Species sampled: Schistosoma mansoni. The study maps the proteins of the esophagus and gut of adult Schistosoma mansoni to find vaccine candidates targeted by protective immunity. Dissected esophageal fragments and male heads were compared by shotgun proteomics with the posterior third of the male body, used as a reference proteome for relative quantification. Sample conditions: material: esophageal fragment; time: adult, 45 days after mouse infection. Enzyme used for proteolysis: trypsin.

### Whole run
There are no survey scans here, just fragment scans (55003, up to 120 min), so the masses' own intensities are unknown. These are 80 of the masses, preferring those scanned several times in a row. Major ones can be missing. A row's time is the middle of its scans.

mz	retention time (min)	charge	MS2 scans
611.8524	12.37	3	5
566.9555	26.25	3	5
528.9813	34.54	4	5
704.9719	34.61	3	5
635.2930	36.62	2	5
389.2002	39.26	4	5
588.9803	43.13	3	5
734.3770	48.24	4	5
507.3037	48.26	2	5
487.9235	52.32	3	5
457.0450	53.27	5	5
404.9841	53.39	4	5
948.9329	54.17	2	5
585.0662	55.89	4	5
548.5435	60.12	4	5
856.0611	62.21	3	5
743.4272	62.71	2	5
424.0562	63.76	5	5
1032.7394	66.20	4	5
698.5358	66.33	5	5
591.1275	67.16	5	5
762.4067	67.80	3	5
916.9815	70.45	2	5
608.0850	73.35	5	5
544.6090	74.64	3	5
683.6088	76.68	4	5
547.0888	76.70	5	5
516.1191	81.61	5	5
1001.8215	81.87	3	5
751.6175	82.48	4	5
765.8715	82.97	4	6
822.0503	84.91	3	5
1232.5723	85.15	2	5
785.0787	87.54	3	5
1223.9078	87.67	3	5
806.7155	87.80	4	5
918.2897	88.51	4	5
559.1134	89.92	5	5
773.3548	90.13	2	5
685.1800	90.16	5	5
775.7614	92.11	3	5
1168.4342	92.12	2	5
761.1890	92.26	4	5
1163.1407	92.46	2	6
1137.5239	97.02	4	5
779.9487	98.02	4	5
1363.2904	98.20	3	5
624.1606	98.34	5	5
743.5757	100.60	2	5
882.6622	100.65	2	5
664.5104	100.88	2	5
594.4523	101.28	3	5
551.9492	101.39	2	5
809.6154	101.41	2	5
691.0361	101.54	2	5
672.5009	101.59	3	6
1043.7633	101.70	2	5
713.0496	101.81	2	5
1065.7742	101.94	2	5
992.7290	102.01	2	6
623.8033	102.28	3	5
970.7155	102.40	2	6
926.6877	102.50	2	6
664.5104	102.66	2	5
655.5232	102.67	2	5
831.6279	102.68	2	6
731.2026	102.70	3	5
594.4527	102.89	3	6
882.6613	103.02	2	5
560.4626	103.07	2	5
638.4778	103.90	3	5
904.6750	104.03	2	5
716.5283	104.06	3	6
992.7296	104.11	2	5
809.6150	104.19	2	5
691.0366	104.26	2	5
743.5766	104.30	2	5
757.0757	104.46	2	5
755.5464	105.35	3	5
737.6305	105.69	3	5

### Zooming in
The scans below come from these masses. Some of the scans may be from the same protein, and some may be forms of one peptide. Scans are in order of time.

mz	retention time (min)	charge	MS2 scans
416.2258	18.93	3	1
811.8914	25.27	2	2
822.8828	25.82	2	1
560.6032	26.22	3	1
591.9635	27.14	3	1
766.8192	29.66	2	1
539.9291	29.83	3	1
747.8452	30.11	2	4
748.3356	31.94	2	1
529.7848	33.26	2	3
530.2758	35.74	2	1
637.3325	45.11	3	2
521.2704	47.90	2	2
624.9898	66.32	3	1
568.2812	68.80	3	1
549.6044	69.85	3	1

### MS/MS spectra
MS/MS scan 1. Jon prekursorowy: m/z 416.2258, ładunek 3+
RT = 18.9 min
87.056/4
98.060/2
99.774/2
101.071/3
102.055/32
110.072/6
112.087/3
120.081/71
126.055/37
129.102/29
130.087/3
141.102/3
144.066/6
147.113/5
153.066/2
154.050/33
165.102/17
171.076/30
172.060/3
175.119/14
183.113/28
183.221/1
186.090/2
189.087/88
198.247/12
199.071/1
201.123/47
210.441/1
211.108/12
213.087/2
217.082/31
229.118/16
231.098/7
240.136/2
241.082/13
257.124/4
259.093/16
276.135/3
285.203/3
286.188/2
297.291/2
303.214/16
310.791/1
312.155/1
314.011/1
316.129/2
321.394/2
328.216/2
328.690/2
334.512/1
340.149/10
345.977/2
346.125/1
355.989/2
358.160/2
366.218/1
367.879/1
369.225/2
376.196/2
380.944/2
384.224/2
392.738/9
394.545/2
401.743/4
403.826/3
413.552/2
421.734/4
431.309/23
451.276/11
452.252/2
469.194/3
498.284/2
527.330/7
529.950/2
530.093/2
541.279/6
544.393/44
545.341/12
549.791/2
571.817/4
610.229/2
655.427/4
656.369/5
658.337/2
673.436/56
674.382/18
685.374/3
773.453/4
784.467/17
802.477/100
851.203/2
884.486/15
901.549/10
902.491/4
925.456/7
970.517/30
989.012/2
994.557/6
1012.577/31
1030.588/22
Matched peaks:
immonium E: 102.055
immonium R-NH3: 112.087
y1-H2O: 129.102
y1-NH3: 130.087
y1: 147.113
a2: 189.087
b2-H2O: 199.071
int. EV-CO: 201.123
int. EV-H2O: 211.108
b2: 217.082
int. EV: 229.118
int. EE-CO: 231.098
int. EE-H2O: 241.082
int. EE: 259.093
y2-H2O: 285.203
y2-NH3: 286.188
y2: 303.214
y5-H2O 2+: 328.216
int. EEV-H2O: 340.149
b3: 346.125
int. EEV: 358.160
y6-H2O 2+: 392.738
y6 2+: 401.743
y3: 431.309
y7 2+: 451.276
int. ELKR: 527.330
y4: 544.393
y5-H2O: 655.427
y5: 673.436
y6-H2O: 784.467
y6: 802.477
y7: 901.549
y8-H2O: 1012.577
y8: 1030.588
Rank 1: SEEVEELKRK
Est. probability: 0.99

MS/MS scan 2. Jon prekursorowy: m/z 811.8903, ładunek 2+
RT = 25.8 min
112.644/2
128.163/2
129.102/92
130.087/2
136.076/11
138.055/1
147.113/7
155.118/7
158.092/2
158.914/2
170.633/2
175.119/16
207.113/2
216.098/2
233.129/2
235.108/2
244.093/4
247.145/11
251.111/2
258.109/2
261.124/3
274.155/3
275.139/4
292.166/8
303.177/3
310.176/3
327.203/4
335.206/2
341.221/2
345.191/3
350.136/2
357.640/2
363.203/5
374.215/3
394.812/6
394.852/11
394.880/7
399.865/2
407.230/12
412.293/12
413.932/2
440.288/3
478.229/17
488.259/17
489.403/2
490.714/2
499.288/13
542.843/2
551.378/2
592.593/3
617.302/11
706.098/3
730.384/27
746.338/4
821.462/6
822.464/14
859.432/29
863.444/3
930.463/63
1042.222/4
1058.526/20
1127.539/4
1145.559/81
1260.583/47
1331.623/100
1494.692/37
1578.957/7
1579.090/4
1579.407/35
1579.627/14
Matched peaks:
immonium Y: 136.076
y1-NH3: 158.092
y1: 175.119
int. YA-CO: 207.113
int. SQ: 216.098
int. YA: 235.108
int. EN: 244.093
b2-H2O: 274.155
b2-NH3: 275.139
b2: 292.166
y2: 303.177
a3: 335.206
b3-H2O: 345.191
int. YAD: 350.136
b3: 363.203
y3: 374.215
b4: 478.229
y4: 488.259
y5: 617.302
y6: 730.384
y7: 859.432
y8: 930.463
y9: 1058.526
y10-H2O: 1127.539
y10: 1145.559
y11: 1260.583
y12: 1331.623
y13: 1494.692
Rank 1: KYADSQAELENAQR
Est. probability: 0.99

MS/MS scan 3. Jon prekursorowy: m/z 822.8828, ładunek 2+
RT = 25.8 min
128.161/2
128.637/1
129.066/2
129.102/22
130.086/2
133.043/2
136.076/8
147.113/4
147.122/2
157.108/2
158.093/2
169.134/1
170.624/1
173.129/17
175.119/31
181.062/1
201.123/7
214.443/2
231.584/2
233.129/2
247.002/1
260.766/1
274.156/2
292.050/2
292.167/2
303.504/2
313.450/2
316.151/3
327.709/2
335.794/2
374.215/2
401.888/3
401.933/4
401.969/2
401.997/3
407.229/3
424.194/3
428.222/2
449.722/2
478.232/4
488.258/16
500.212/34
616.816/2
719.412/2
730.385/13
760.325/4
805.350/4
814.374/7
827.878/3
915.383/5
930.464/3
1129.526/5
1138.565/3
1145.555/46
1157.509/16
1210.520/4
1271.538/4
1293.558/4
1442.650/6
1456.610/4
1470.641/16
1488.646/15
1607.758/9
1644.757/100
Compared with scan 2, the neutral mass is about 21.98 Da heavier. The peaks in common include that scan's b2, y1, y3, y4, y6, y8 and y10. Moved by the same mass: that scan's b4 to 500.212.
Matched peaks:
immonium Y: 136.076
y1-H2O: 157.108
y1-NH3: 158.093
y1: 175.119
b2-H2O: 274.156
b2: 292.167
y3: 374.215
y4: 488.258
b4: 500.212
y6: 730.385
p-NH3 2+: 814.374
b8: 915.383
y8: 930.464
y10: 1145.555
b10: 1157.509
a13: 1442.650
b13: 1470.641
p: 1644.757
Rank 1: KYADSQAELENAQR with a sodium ion in place of a proton (+21.982 Da) (unlocalised)
Est. probability: 0.90

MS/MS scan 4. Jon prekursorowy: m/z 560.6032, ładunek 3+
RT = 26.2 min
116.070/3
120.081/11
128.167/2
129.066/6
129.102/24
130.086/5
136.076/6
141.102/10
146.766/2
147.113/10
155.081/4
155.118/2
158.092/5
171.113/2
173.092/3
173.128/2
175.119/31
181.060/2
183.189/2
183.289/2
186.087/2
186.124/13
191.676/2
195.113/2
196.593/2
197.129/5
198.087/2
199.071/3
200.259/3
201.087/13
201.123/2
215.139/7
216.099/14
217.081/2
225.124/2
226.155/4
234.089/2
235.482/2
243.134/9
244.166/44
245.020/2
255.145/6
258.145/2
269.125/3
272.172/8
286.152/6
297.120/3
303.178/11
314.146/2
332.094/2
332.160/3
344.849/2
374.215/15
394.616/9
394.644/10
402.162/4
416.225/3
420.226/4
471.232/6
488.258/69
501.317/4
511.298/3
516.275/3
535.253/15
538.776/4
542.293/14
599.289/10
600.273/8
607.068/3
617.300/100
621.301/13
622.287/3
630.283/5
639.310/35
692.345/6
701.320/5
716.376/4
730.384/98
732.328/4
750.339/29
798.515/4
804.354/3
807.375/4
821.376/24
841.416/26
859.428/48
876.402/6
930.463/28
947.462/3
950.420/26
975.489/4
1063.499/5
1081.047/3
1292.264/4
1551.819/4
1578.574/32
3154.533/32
Compared with scan 2, the neutral mass is about 57.02 Da heavier. Recurring here: that scan's y1, y2, y3, y4, y5, y6, y7 and y8. Moved by the same mass: that scan's b3 to 420.226, b4 to 535.253.
Matched peaks:
immonium Y: 136.076
y1-NH3: 158.092
int. AE-CO: 173.092
y1: 175.119
int. NA: 186.087
b1: 186.124
int. SQ-H2O: 198.087
int. AE: 201.087
int. EL-CO: 215.139
int. SQ: 216.099
int. EL-H2O: 225.124
int. EL: 243.134
y2-NH3: 286.152
y2: 303.178
int. NAQ: 314.146
b2-NH3: 332.160
y3: 374.215
int. ADSQ: 402.162
b3: 420.226
y4-NH3: 471.232
y4: 488.258
b4: 535.253
y5-H2O: 599.289
y5-NH3: 600.273
y5: 617.300
b5: 622.287
y6: 730.384
b6-H2O: 732.328
b6: 750.339
b7-NH3: 804.354
b7: 821.376
y7-H2O: 841.416
y7: 859.428
y8: 930.463
b8: 950.420
b9: 1063.499
Rank 1: [+57.0215]-KYADSQAELENAQR
Est. probability: 0.75
Other possibilities: K[+57.0215]YADSQAELENAQR (0.10); something unlisted (0.15)

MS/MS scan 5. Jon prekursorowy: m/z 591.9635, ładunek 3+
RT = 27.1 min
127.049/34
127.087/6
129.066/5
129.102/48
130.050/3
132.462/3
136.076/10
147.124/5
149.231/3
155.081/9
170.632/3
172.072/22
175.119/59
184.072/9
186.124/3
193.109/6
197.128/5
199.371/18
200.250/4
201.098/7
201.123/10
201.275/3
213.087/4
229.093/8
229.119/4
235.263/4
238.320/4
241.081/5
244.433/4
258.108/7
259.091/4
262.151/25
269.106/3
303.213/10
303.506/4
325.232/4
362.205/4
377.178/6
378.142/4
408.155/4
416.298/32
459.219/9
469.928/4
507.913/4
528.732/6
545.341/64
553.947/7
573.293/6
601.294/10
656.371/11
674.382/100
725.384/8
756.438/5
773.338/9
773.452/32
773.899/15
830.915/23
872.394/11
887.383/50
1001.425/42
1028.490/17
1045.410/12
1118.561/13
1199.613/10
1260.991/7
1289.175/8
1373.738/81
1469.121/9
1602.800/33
Matched peaks:
b3: 172.072
y1: 175.119
a4: 201.098
int. EV-CO: 201.123
b4: 229.093
int. EV: 229.119
int. EE-H2O: 241.081
int. EE: 259.091
y2: 303.213
y3: 416.298
y4: 545.341
y15 3+: 553.947
y5-H2O: 656.371
y5: 674.382
y6: 773.452
b11: 1001.425
y9: 1118.561
y11: 1373.738
y14: 1602.800
Rank 1: GGGGGDVRSEEVEELKR
Est. probability: 0.99

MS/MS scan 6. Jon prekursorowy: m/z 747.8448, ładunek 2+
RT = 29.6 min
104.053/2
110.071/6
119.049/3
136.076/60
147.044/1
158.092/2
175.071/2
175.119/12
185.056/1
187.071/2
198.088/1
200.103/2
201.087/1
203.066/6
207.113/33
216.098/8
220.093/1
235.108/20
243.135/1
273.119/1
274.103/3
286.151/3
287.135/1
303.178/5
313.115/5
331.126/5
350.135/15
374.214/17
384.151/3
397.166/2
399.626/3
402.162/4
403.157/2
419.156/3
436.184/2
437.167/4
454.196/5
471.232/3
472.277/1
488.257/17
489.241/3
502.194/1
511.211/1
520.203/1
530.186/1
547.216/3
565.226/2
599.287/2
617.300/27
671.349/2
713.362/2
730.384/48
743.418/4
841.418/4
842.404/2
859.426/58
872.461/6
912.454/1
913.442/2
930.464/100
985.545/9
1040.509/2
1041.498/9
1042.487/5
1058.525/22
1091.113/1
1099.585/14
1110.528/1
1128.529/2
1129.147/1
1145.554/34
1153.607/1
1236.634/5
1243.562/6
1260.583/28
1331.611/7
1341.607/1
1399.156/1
Relative to scan 2, this peptide measures about 128.09 Da lighter. Recurring here: scan 2's y5, y6, y7, y8, y9, y10, y11 and y12. Shifted by that mass: scan 2's b3 to 235.108 (b2 here), b4 to 350.135 (b3 here).
Matched peaks:
immonium Y: 136.076
y1-NH3: 158.092
int. DS-CO: 175.071
y1: 175.119
int. DS-H2O: 185.056
int. AD: 187.071
int. SQ-H2O: 198.088
int. QA: 200.103
int. AE: 201.087
int. DS: 203.066
a2: 207.113
int. SQ: 216.098
b2: 235.108
int. EL: 243.135
int. ADS: 274.103
y2-NH3: 286.151
int. SQA: 287.135
y2: 303.178
int. DSQ-H2O: 313.115
int. DSQ: 331.126
b3: 350.135
y3: 374.214
int. ADSQ: 402.162
b4-H2O: 419.156
b4: 437.167
y4-NH3: 471.232
y4: 488.257
b5-H2O: 547.216
b5: 565.226
y5-H2O: 599.287
y5: 617.300
y6-NH3: 713.362
y6: 730.384
y7-H2O: 841.418
y7-NH3: 842.404
y7: 859.426
y8-H2O: 912.454
y8-NH3: 913.442
y8: 930.464
y9-H2O: 1040.509
y9-NH3: 1041.498
y9: 1058.525
y10-NH3: 1128.529
y10: 1145.554
y11-NH3: 1243.562
y11: 1260.583
y12: 1331.611
Rank 1: YADSQAELENAQR
Est. probability: 0.99

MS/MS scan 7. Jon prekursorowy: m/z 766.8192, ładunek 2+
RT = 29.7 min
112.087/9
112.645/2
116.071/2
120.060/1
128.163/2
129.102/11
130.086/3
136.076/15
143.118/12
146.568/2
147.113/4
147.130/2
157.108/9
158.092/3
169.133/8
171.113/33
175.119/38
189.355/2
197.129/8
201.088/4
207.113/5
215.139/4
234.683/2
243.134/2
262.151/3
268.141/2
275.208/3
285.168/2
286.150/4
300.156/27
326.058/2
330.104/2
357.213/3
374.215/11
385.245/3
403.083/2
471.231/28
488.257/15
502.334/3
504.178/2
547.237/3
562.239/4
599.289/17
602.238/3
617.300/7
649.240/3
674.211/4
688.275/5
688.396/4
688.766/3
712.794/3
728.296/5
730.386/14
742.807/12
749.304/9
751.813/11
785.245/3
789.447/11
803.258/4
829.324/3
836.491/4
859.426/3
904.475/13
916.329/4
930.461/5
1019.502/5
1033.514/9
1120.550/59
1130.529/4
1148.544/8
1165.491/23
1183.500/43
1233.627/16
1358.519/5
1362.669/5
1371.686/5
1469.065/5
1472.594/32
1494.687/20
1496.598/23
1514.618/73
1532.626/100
Relative to scan 6, the neutral mass is about 37.95 Da heavier. Recurring here: that scan's y1, y3, y4, y5, y6, y7 and y8.
Matched peaks:
immonium R-NH3: 112.087
immonium Y: 136.076
y1-H2O: 157.108
y1-NH3: 158.092
y1: 175.119
a2: 207.113
y2-H2O: 285.168
y2-NH3: 286.150
y3: 374.215
y4-NH3: 471.231
y4: 488.257
y5-H2O: 599.289
y5: 617.300
b6: 674.211
y6: 730.386
b7-H2O: 785.245
b7: 803.258
y7: 859.426
b8: 916.329
y8: 930.461
b12: 1358.519
p: 1532.626
Rank 1: YADSQAELENAQR, carrying a calcium ion in place of two protons (+37.947 Da) at an undetermined site
Est. probability: 0.90

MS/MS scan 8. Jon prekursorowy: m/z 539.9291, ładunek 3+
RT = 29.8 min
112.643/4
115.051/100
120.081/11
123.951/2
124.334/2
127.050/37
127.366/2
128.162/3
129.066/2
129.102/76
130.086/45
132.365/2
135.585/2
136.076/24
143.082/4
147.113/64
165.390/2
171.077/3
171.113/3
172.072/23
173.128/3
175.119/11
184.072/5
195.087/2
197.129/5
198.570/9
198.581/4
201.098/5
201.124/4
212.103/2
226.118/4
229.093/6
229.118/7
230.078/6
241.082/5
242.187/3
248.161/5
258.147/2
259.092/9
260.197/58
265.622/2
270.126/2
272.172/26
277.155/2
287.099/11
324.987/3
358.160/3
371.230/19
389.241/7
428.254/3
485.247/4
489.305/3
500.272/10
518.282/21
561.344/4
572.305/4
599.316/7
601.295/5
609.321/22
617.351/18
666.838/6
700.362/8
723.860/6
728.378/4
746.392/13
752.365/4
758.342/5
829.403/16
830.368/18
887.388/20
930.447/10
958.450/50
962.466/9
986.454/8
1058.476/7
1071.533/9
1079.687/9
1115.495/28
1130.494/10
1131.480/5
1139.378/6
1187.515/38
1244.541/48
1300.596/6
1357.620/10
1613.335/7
Relative to scan 5, this peptide measures about 156.10 Da lighter. Recurring here: scan 5's b3 and b4. Shifted by that mass: that scan's y2 to 147.113 (y1 here), y3 to 260.197 (y2 here), y4 to 389.241 (y3 here), y5 to 518.282 (y4 here), y6 to 617.351 (y5 here).
Matched peaks:
b2: 115.051
y1-H2O: 129.102
y1-NH3: 130.086
y1: 147.113
b3: 172.072
a4: 201.098
b4: 229.093
int. GGD: 230.078
y2-H2O: 242.187
y2: 260.197
int. GGGD: 287.099
int. EEV: 358.160
y3-H2O: 371.230
y3: 389.241
y4-H2O: 500.272
y4: 518.282
y10 2+: 609.321
y5: 617.351
y11 2+: 666.838
y13 2+: 723.860
y6-H2O: 728.378
y6: 746.392
y14 2+: 752.365
y8: 962.466
Rank 1: GGGGGDVRSEEVEELK
Est. probability: 0.99

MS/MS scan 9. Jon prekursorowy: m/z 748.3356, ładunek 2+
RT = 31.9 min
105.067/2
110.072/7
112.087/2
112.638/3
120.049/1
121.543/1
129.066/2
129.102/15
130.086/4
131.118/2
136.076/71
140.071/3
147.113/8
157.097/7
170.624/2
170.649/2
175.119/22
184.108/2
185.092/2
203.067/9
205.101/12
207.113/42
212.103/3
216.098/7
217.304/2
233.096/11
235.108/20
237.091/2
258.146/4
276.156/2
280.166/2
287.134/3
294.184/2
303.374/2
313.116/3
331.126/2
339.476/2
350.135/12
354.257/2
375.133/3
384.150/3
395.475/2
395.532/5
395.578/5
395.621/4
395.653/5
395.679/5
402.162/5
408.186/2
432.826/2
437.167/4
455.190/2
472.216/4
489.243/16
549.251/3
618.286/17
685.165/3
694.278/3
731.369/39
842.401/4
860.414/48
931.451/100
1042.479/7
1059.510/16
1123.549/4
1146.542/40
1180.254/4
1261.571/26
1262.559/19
Against scan 6, this peptide measures about 0.98 Da heavier. The peaks in common include scan 6's b2, b3, b4 and y1. Shifted by that mass: that scan's y4 to 489.243, y5 to 618.286, y6 to 731.369, y7 to 860.414, y8 to 931.451.
Matched peaks:
immonium R-NH3: 112.087
immonium Y: 136.076
y1: 175.119
int. DS: 203.067
a2: 207.113
int. SQ: 216.098
b2: 235.108
y2-NH3: 287.134
int. DSQ-H2O: 313.116
int. DSQ: 331.126
b3: 350.135
int. ADSQ: 402.162
b4: 437.167
y4-NH3: 472.216
y4: 489.243
y5: 618.286
y6: 731.369
y7-H2O: 842.401
y7: 860.414
y8: 931.451
y9-NH3: 1042.479
y9: 1059.510
y10: 1146.542
y11: 1261.571
Rank 1: YADSQAELENAQ[+0.9840]R
Est. probability: 0.80
Other possibilities: YADSQAELEN[+0.9840]AQR (0.15)

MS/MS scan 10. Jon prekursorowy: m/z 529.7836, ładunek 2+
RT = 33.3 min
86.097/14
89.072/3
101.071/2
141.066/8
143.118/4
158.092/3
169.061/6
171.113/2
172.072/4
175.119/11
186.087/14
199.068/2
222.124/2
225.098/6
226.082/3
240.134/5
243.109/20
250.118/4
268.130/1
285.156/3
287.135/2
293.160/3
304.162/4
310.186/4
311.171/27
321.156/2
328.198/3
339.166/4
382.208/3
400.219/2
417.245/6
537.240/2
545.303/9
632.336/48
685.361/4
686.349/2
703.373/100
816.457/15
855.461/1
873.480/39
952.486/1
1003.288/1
Matched peaks:
immonium L/I: 86.097
immonium Q: 101.071
int. GL-CO: 143.118
a2: 158.092
b2-NH3: 169.061
int. GL: 171.113
int. NG: 172.072
y1: 175.119
b2: 186.087
b3-H2O: 225.098
b3-NH3: 226.082
b3: 243.109
int. NGL: 285.156
y2-NH3: 287.135
y2: 304.162
b4-NH3: 339.166
y3-NH3: 400.219
y3: 417.245
y4: 545.303
y5: 632.336
y6-H2O: 685.361
y6-NH3: 686.349
y6: 703.373
y7: 816.457
y8-H2O: 855.461
y8: 873.480
Rank 1: ANGLASQLER
Est. probability: 0.99

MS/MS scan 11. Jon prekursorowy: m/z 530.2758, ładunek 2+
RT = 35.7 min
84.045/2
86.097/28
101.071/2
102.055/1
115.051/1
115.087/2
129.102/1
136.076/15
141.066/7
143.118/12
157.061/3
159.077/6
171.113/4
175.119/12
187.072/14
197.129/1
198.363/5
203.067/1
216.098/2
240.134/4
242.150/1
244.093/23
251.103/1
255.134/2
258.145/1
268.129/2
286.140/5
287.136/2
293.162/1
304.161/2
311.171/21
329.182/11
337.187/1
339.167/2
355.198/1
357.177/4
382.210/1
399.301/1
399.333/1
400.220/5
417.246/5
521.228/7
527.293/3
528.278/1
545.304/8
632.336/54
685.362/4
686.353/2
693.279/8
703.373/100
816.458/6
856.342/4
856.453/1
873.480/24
Against scan 10, the neutral mass is about 0.98 Da heavier. The peaks in common include that scan's y1, y2, y3, y4, y5, y6, y7 and y8. Shifted by that mass: scan 10's b2 to 187.072, b3 to 244.093.
Matched peaks:
immonium E-H2O: 84.045
immonium L/I: 86.097
immonium Q: 101.071
immonium E: 102.055
int. GL-CO: 143.118
a2: 159.077
int. GL: 171.113
y1: 175.119
b2: 187.072
a3: 216.098
int. QL: 242.150
b3: 244.093
int. N[+0.9840]GL: 286.140
y2-NH3: 287.136
y2: 304.161
a4: 329.182
b4-H2O: 339.167
b4: 357.177
y3-NH3: 400.220
y3: 417.246
y4-H2O: 527.293
y4-NH3: 528.278
y4: 545.304
y5: 632.336
y6-H2O: 685.362
y6-NH3: 686.353
y6: 703.373
y7: 816.458
y8-NH3: 856.453
y8: 873.480
Rank 1: AN[+0.9840]GLASQLER
Est. probability: 0.98

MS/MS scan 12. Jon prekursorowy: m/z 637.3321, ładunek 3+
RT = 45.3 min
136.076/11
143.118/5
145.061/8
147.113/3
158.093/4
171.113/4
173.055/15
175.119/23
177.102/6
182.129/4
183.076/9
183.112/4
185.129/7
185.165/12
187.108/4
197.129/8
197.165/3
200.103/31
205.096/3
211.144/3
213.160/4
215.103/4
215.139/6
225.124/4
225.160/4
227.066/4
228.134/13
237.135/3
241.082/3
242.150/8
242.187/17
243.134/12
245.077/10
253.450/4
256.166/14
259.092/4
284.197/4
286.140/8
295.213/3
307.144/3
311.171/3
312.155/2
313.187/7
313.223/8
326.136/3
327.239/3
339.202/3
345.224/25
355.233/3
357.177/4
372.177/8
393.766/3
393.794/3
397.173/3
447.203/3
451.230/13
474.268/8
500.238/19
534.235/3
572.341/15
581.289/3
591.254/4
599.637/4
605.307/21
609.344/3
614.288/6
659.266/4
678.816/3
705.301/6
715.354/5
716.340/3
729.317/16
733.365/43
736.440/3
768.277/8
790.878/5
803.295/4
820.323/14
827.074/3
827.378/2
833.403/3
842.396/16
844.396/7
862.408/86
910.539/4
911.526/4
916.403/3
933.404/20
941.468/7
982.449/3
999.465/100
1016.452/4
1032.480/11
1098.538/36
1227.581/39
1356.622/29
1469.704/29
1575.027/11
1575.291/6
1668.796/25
Matched peaks:
int. GL-CO: 143.118
y1-NH3: 158.093
int. GL: 171.113
y1: 175.119
int. AQ: 200.103
int. LE-CO: 215.139
int. LE-H2O: 225.124
b2-NH3: 225.160
int. VH: 237.135
int. EE-H2O: 241.082
int. QL: 242.150
b2: 242.187
int. LE: 243.134
int. EE: 259.092
b3-H2O: 295.213
int. AQL: 313.187
b3: 313.223
y3: 345.224
int. LEE: 372.177
y4: 474.268
y8 2+: 500.238
y15 3+: 599.637
y5: 605.307
y10 2+: 614.288
y11 2+: 678.816
y6-H2O: 715.354
y6-NH3: 716.340
y6: 733.365
y13-NH3 2+: 790.878
y7-H2O: 844.396
y7: 862.408
b8: 911.526
y8-NH3: 982.449
y8: 999.465
y9: 1098.538
y10: 1227.581
y11: 1356.622
y12: 1469.704
y14: 1668.796
Rank 1: LKAQLEEVHEQMEGLR
Est. probability: 0.99

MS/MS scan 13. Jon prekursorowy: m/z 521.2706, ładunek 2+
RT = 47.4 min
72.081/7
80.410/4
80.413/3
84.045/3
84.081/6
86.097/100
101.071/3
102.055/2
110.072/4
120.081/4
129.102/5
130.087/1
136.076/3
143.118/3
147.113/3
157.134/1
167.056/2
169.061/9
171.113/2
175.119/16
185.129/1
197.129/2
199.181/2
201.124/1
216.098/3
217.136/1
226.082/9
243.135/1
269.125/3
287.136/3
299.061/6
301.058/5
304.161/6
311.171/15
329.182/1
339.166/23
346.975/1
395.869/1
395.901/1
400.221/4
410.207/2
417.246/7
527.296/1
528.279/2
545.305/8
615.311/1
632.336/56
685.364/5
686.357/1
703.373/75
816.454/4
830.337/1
Relative to scan 10, this peptide measures about 17.03 Da lighter. Recurring here: scan 10's y1, y2, y3, y4, y5, y6 and y7. Shifted by that mass: that scan's b2 to 169.061, b3 to 226.082.
Matched peaks:
immonium E-H2O: 84.045
immonium L/I: 86.097
immonium Q: 101.071
immonium E: 102.055
int. GL-CO: 143.118
int. LA-CO: 157.134
b2: 169.061
int. GL: 171.113
y1: 175.119
int. LA: 185.129
int. SQ: 216.098
b3: 226.082
int. LE: 243.135
y2-NH3: 287.136
y2: 304.161
a4: 311.171
int. SQL: 329.182
b4: 339.166
y3-NH3: 400.221
b5: 410.207
y3: 417.246
y4-H2O: 527.296
y4-NH3: 528.279
y4: 545.305
y5-NH3: 615.311
y5: 632.336
y6-H2O: 685.364
y6: 703.373
y7: 816.454
Rank 1: AN[-17.0265]GLASQLER
Est. probability: 0.75
Other possibilities: something unlisted (0.25)

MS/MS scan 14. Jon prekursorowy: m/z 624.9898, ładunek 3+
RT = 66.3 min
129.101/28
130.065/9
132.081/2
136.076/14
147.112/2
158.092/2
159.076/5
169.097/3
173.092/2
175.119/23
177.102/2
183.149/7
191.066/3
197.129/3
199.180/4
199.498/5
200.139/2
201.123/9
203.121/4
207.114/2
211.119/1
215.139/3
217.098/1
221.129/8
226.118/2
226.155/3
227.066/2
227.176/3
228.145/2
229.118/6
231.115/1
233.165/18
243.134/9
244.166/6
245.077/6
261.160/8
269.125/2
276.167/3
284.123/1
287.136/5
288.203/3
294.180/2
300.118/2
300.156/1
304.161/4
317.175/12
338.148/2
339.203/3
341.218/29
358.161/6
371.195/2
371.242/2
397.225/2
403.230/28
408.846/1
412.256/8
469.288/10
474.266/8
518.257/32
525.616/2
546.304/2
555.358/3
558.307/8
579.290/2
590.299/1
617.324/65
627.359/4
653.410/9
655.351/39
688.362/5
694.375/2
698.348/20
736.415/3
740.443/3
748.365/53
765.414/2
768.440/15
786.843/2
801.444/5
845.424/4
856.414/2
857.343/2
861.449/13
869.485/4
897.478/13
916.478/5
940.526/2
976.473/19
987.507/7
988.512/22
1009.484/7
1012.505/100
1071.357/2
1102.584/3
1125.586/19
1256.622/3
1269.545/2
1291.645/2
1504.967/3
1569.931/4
Matched peaks:
y1-NH3: 158.092
y1: 175.119
int. DL-CO: 201.123
int. MV-CO: 203.121
b2-NH3: 211.119
int. EL-CO: 215.139
int. ED-H2O: 227.066
b2: 228.145
int. DL: 229.118
int. MV: 231.115
int. EL: 243.134
int. ED: 245.077
y2-NH3: 287.136
int. GEL: 300.156
y2: 304.161
int. LED: 358.161
y3: 403.230
b4: 469.288
y4: 518.257
y5: 617.324
a6: 627.359
b6: 655.351
a7: 740.443
y6: 748.365
b7: 768.440
y7: 861.449
a8: 869.485
b8: 897.478
y8: 976.473
b9: 1012.505
b10: 1125.586
b11: 1256.622
Rank 1: ARLQGELEDLMVDVER
Est. probability: 0.99

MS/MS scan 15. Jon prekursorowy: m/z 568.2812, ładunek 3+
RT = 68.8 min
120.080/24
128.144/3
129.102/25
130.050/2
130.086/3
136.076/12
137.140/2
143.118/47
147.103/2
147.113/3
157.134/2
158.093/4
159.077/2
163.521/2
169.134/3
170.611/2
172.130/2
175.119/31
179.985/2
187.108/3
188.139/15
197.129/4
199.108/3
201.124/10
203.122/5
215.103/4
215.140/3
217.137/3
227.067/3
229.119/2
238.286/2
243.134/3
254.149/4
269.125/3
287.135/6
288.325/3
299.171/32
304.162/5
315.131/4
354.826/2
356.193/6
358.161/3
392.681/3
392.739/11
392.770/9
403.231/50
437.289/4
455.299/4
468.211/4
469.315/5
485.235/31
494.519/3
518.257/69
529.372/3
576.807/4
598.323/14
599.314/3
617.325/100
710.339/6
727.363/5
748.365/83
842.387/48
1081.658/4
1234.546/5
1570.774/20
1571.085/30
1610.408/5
Relative to scan 14, the neutral mass is about 170.13 Da lighter. Shared peaks include that scan's y1, y2, y3, y4, y5 and y6. Shifted by that mass: scan 14's b6 to 485.235 (b4 here), b7 to 598.323 (b5 here), b8 to 727.363 (b6 here), b9 to 842.387 (b7 here).
Matched peaks:
a1: 143.118
y1-NH3: 158.093
y1: 175.119
int. VD-CO: 187.108
int. DL-CO: 201.124
int. VD: 215.103
int. EL-CO: 215.140
int. DL: 229.119
int. EL: 243.134
y2-NH3: 287.135
b2: 299.171
y2: 304.162
int. QGE: 315.131
b3: 356.193
int. LED: 358.161
y3: 403.231
b4-NH3: 468.211
b4: 485.235
y4: 518.257
b5: 598.323
y5-H2O: 599.314
y5: 617.325
b6-NH3: 710.339
b6: 727.363
y6: 748.365
b7: 842.387
Rank 1: [+57.0215]-LQGELEDLMVDVER
Est. probability: 0.75
Other possibilities: something unlisted (0.25)

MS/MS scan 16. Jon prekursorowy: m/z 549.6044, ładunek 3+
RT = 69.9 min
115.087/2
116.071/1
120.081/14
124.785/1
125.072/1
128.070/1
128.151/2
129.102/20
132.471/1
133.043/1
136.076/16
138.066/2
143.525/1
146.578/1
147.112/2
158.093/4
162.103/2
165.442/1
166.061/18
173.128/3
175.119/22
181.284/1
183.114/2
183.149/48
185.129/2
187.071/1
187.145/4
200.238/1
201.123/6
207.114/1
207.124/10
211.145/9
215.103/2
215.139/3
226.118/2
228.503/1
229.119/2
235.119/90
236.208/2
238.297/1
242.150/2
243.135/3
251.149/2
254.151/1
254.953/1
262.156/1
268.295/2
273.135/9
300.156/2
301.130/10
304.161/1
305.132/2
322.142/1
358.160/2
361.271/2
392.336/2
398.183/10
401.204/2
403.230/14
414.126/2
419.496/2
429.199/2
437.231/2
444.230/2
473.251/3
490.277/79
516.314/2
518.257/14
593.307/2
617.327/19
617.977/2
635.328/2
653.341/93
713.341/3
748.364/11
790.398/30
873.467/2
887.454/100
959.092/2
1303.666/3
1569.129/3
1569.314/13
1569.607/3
Compared with scan 14, this peptide measures about 226.16 Da lighter. Recurring here: that scan's y1, y2, y3, y4, y5 and y6. Shifted by that mass: that scan's b4 to 243.135 (b2 here), b6 to 429.199 (b4 here).
Matched peaks:
y1-NH3: 158.093
y1: 175.119
a2: 215.139
b2: 243.135
b3: 300.156
y2: 304.161
a4: 401.204
y3: 403.230
b4: 429.199
y4: 518.257
y5: 617.327
y6: 748.364
Rank 1: LQ[+0.9840]GELEDLMVDVER
Est. probability: 0.90

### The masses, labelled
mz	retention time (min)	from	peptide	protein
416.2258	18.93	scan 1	SEEVEELKRK	Paramyosin (A0A3Q0KIP4)
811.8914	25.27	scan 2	KYADSQAELENAQR	Paramyosin (A0A3Q0KIP4)
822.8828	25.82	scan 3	KYADSQAELENAQR plus a sodium ion in place of a proton (+21.982 Da), site not determined	Paramyosin (A0A3Q0KIP4)
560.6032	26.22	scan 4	[+57.0215]-KYADSQAELENAQR (site uncertain)	Paramyosin (A0A3Q0KIP4)
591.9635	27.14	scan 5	GGGGGDVRSEEVEELKR	Paramyosin (A0A3Q0KIP4)
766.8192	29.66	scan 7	YADSQAELENAQR and a calcium ion in place of two protons (+37.947 Da), position not fixed by the fragments	Paramyosin (A0A3Q0KIP4)
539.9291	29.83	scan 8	GGGGGDVRSEEVEELK	Paramyosin (A0A3Q0KIP4)
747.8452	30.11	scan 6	YADSQAELENAQR	Paramyosin (A0A3Q0KIP4)
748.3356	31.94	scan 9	YADSQAELENAQ[+0.9840]R (site uncertain)	Paramyosin (A0A3Q0KIP4)
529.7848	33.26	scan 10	ANGLASQLER	Paramyosin (A0A3Q0KIP4)
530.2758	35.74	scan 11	AN[+0.9840]GLASQLER	Paramyosin (A0A3Q0KIP4)
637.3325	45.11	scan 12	LKAQLEEVHEQMEGLR	Paramyosin (A0A3Q0KIP4)
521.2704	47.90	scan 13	AN[-17.0265]GLASQLER (uncertain)	Paramyosin (A0A3Q0KIP4), if the peptide is right
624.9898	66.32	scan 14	ARLQGELEDLMVDVER	Paramyosin (A0A3Q0KIP4)
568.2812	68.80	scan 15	[+57.0215]-LQGELEDLMVDVER (uncertain)	Paramyosin (A0A3Q0KIP4), if the peptide is right
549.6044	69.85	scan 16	LQ[+0.9840]GELEDLMVDVER	Paramyosin (A0A3Q0KIP4)

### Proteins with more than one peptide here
- Scans 1, 2, 3, 4, 5, 6, 7, 8, 9, 10, 11, 12, 14 and 16: 9 peptides of Paramyosin (A0A3Q0KIP4). These scans cover residues 1361-1378, 1405-1430, 1445-1458 and 1470-1485 of its 1946 residues. Scans 13 and 15 may belong here too.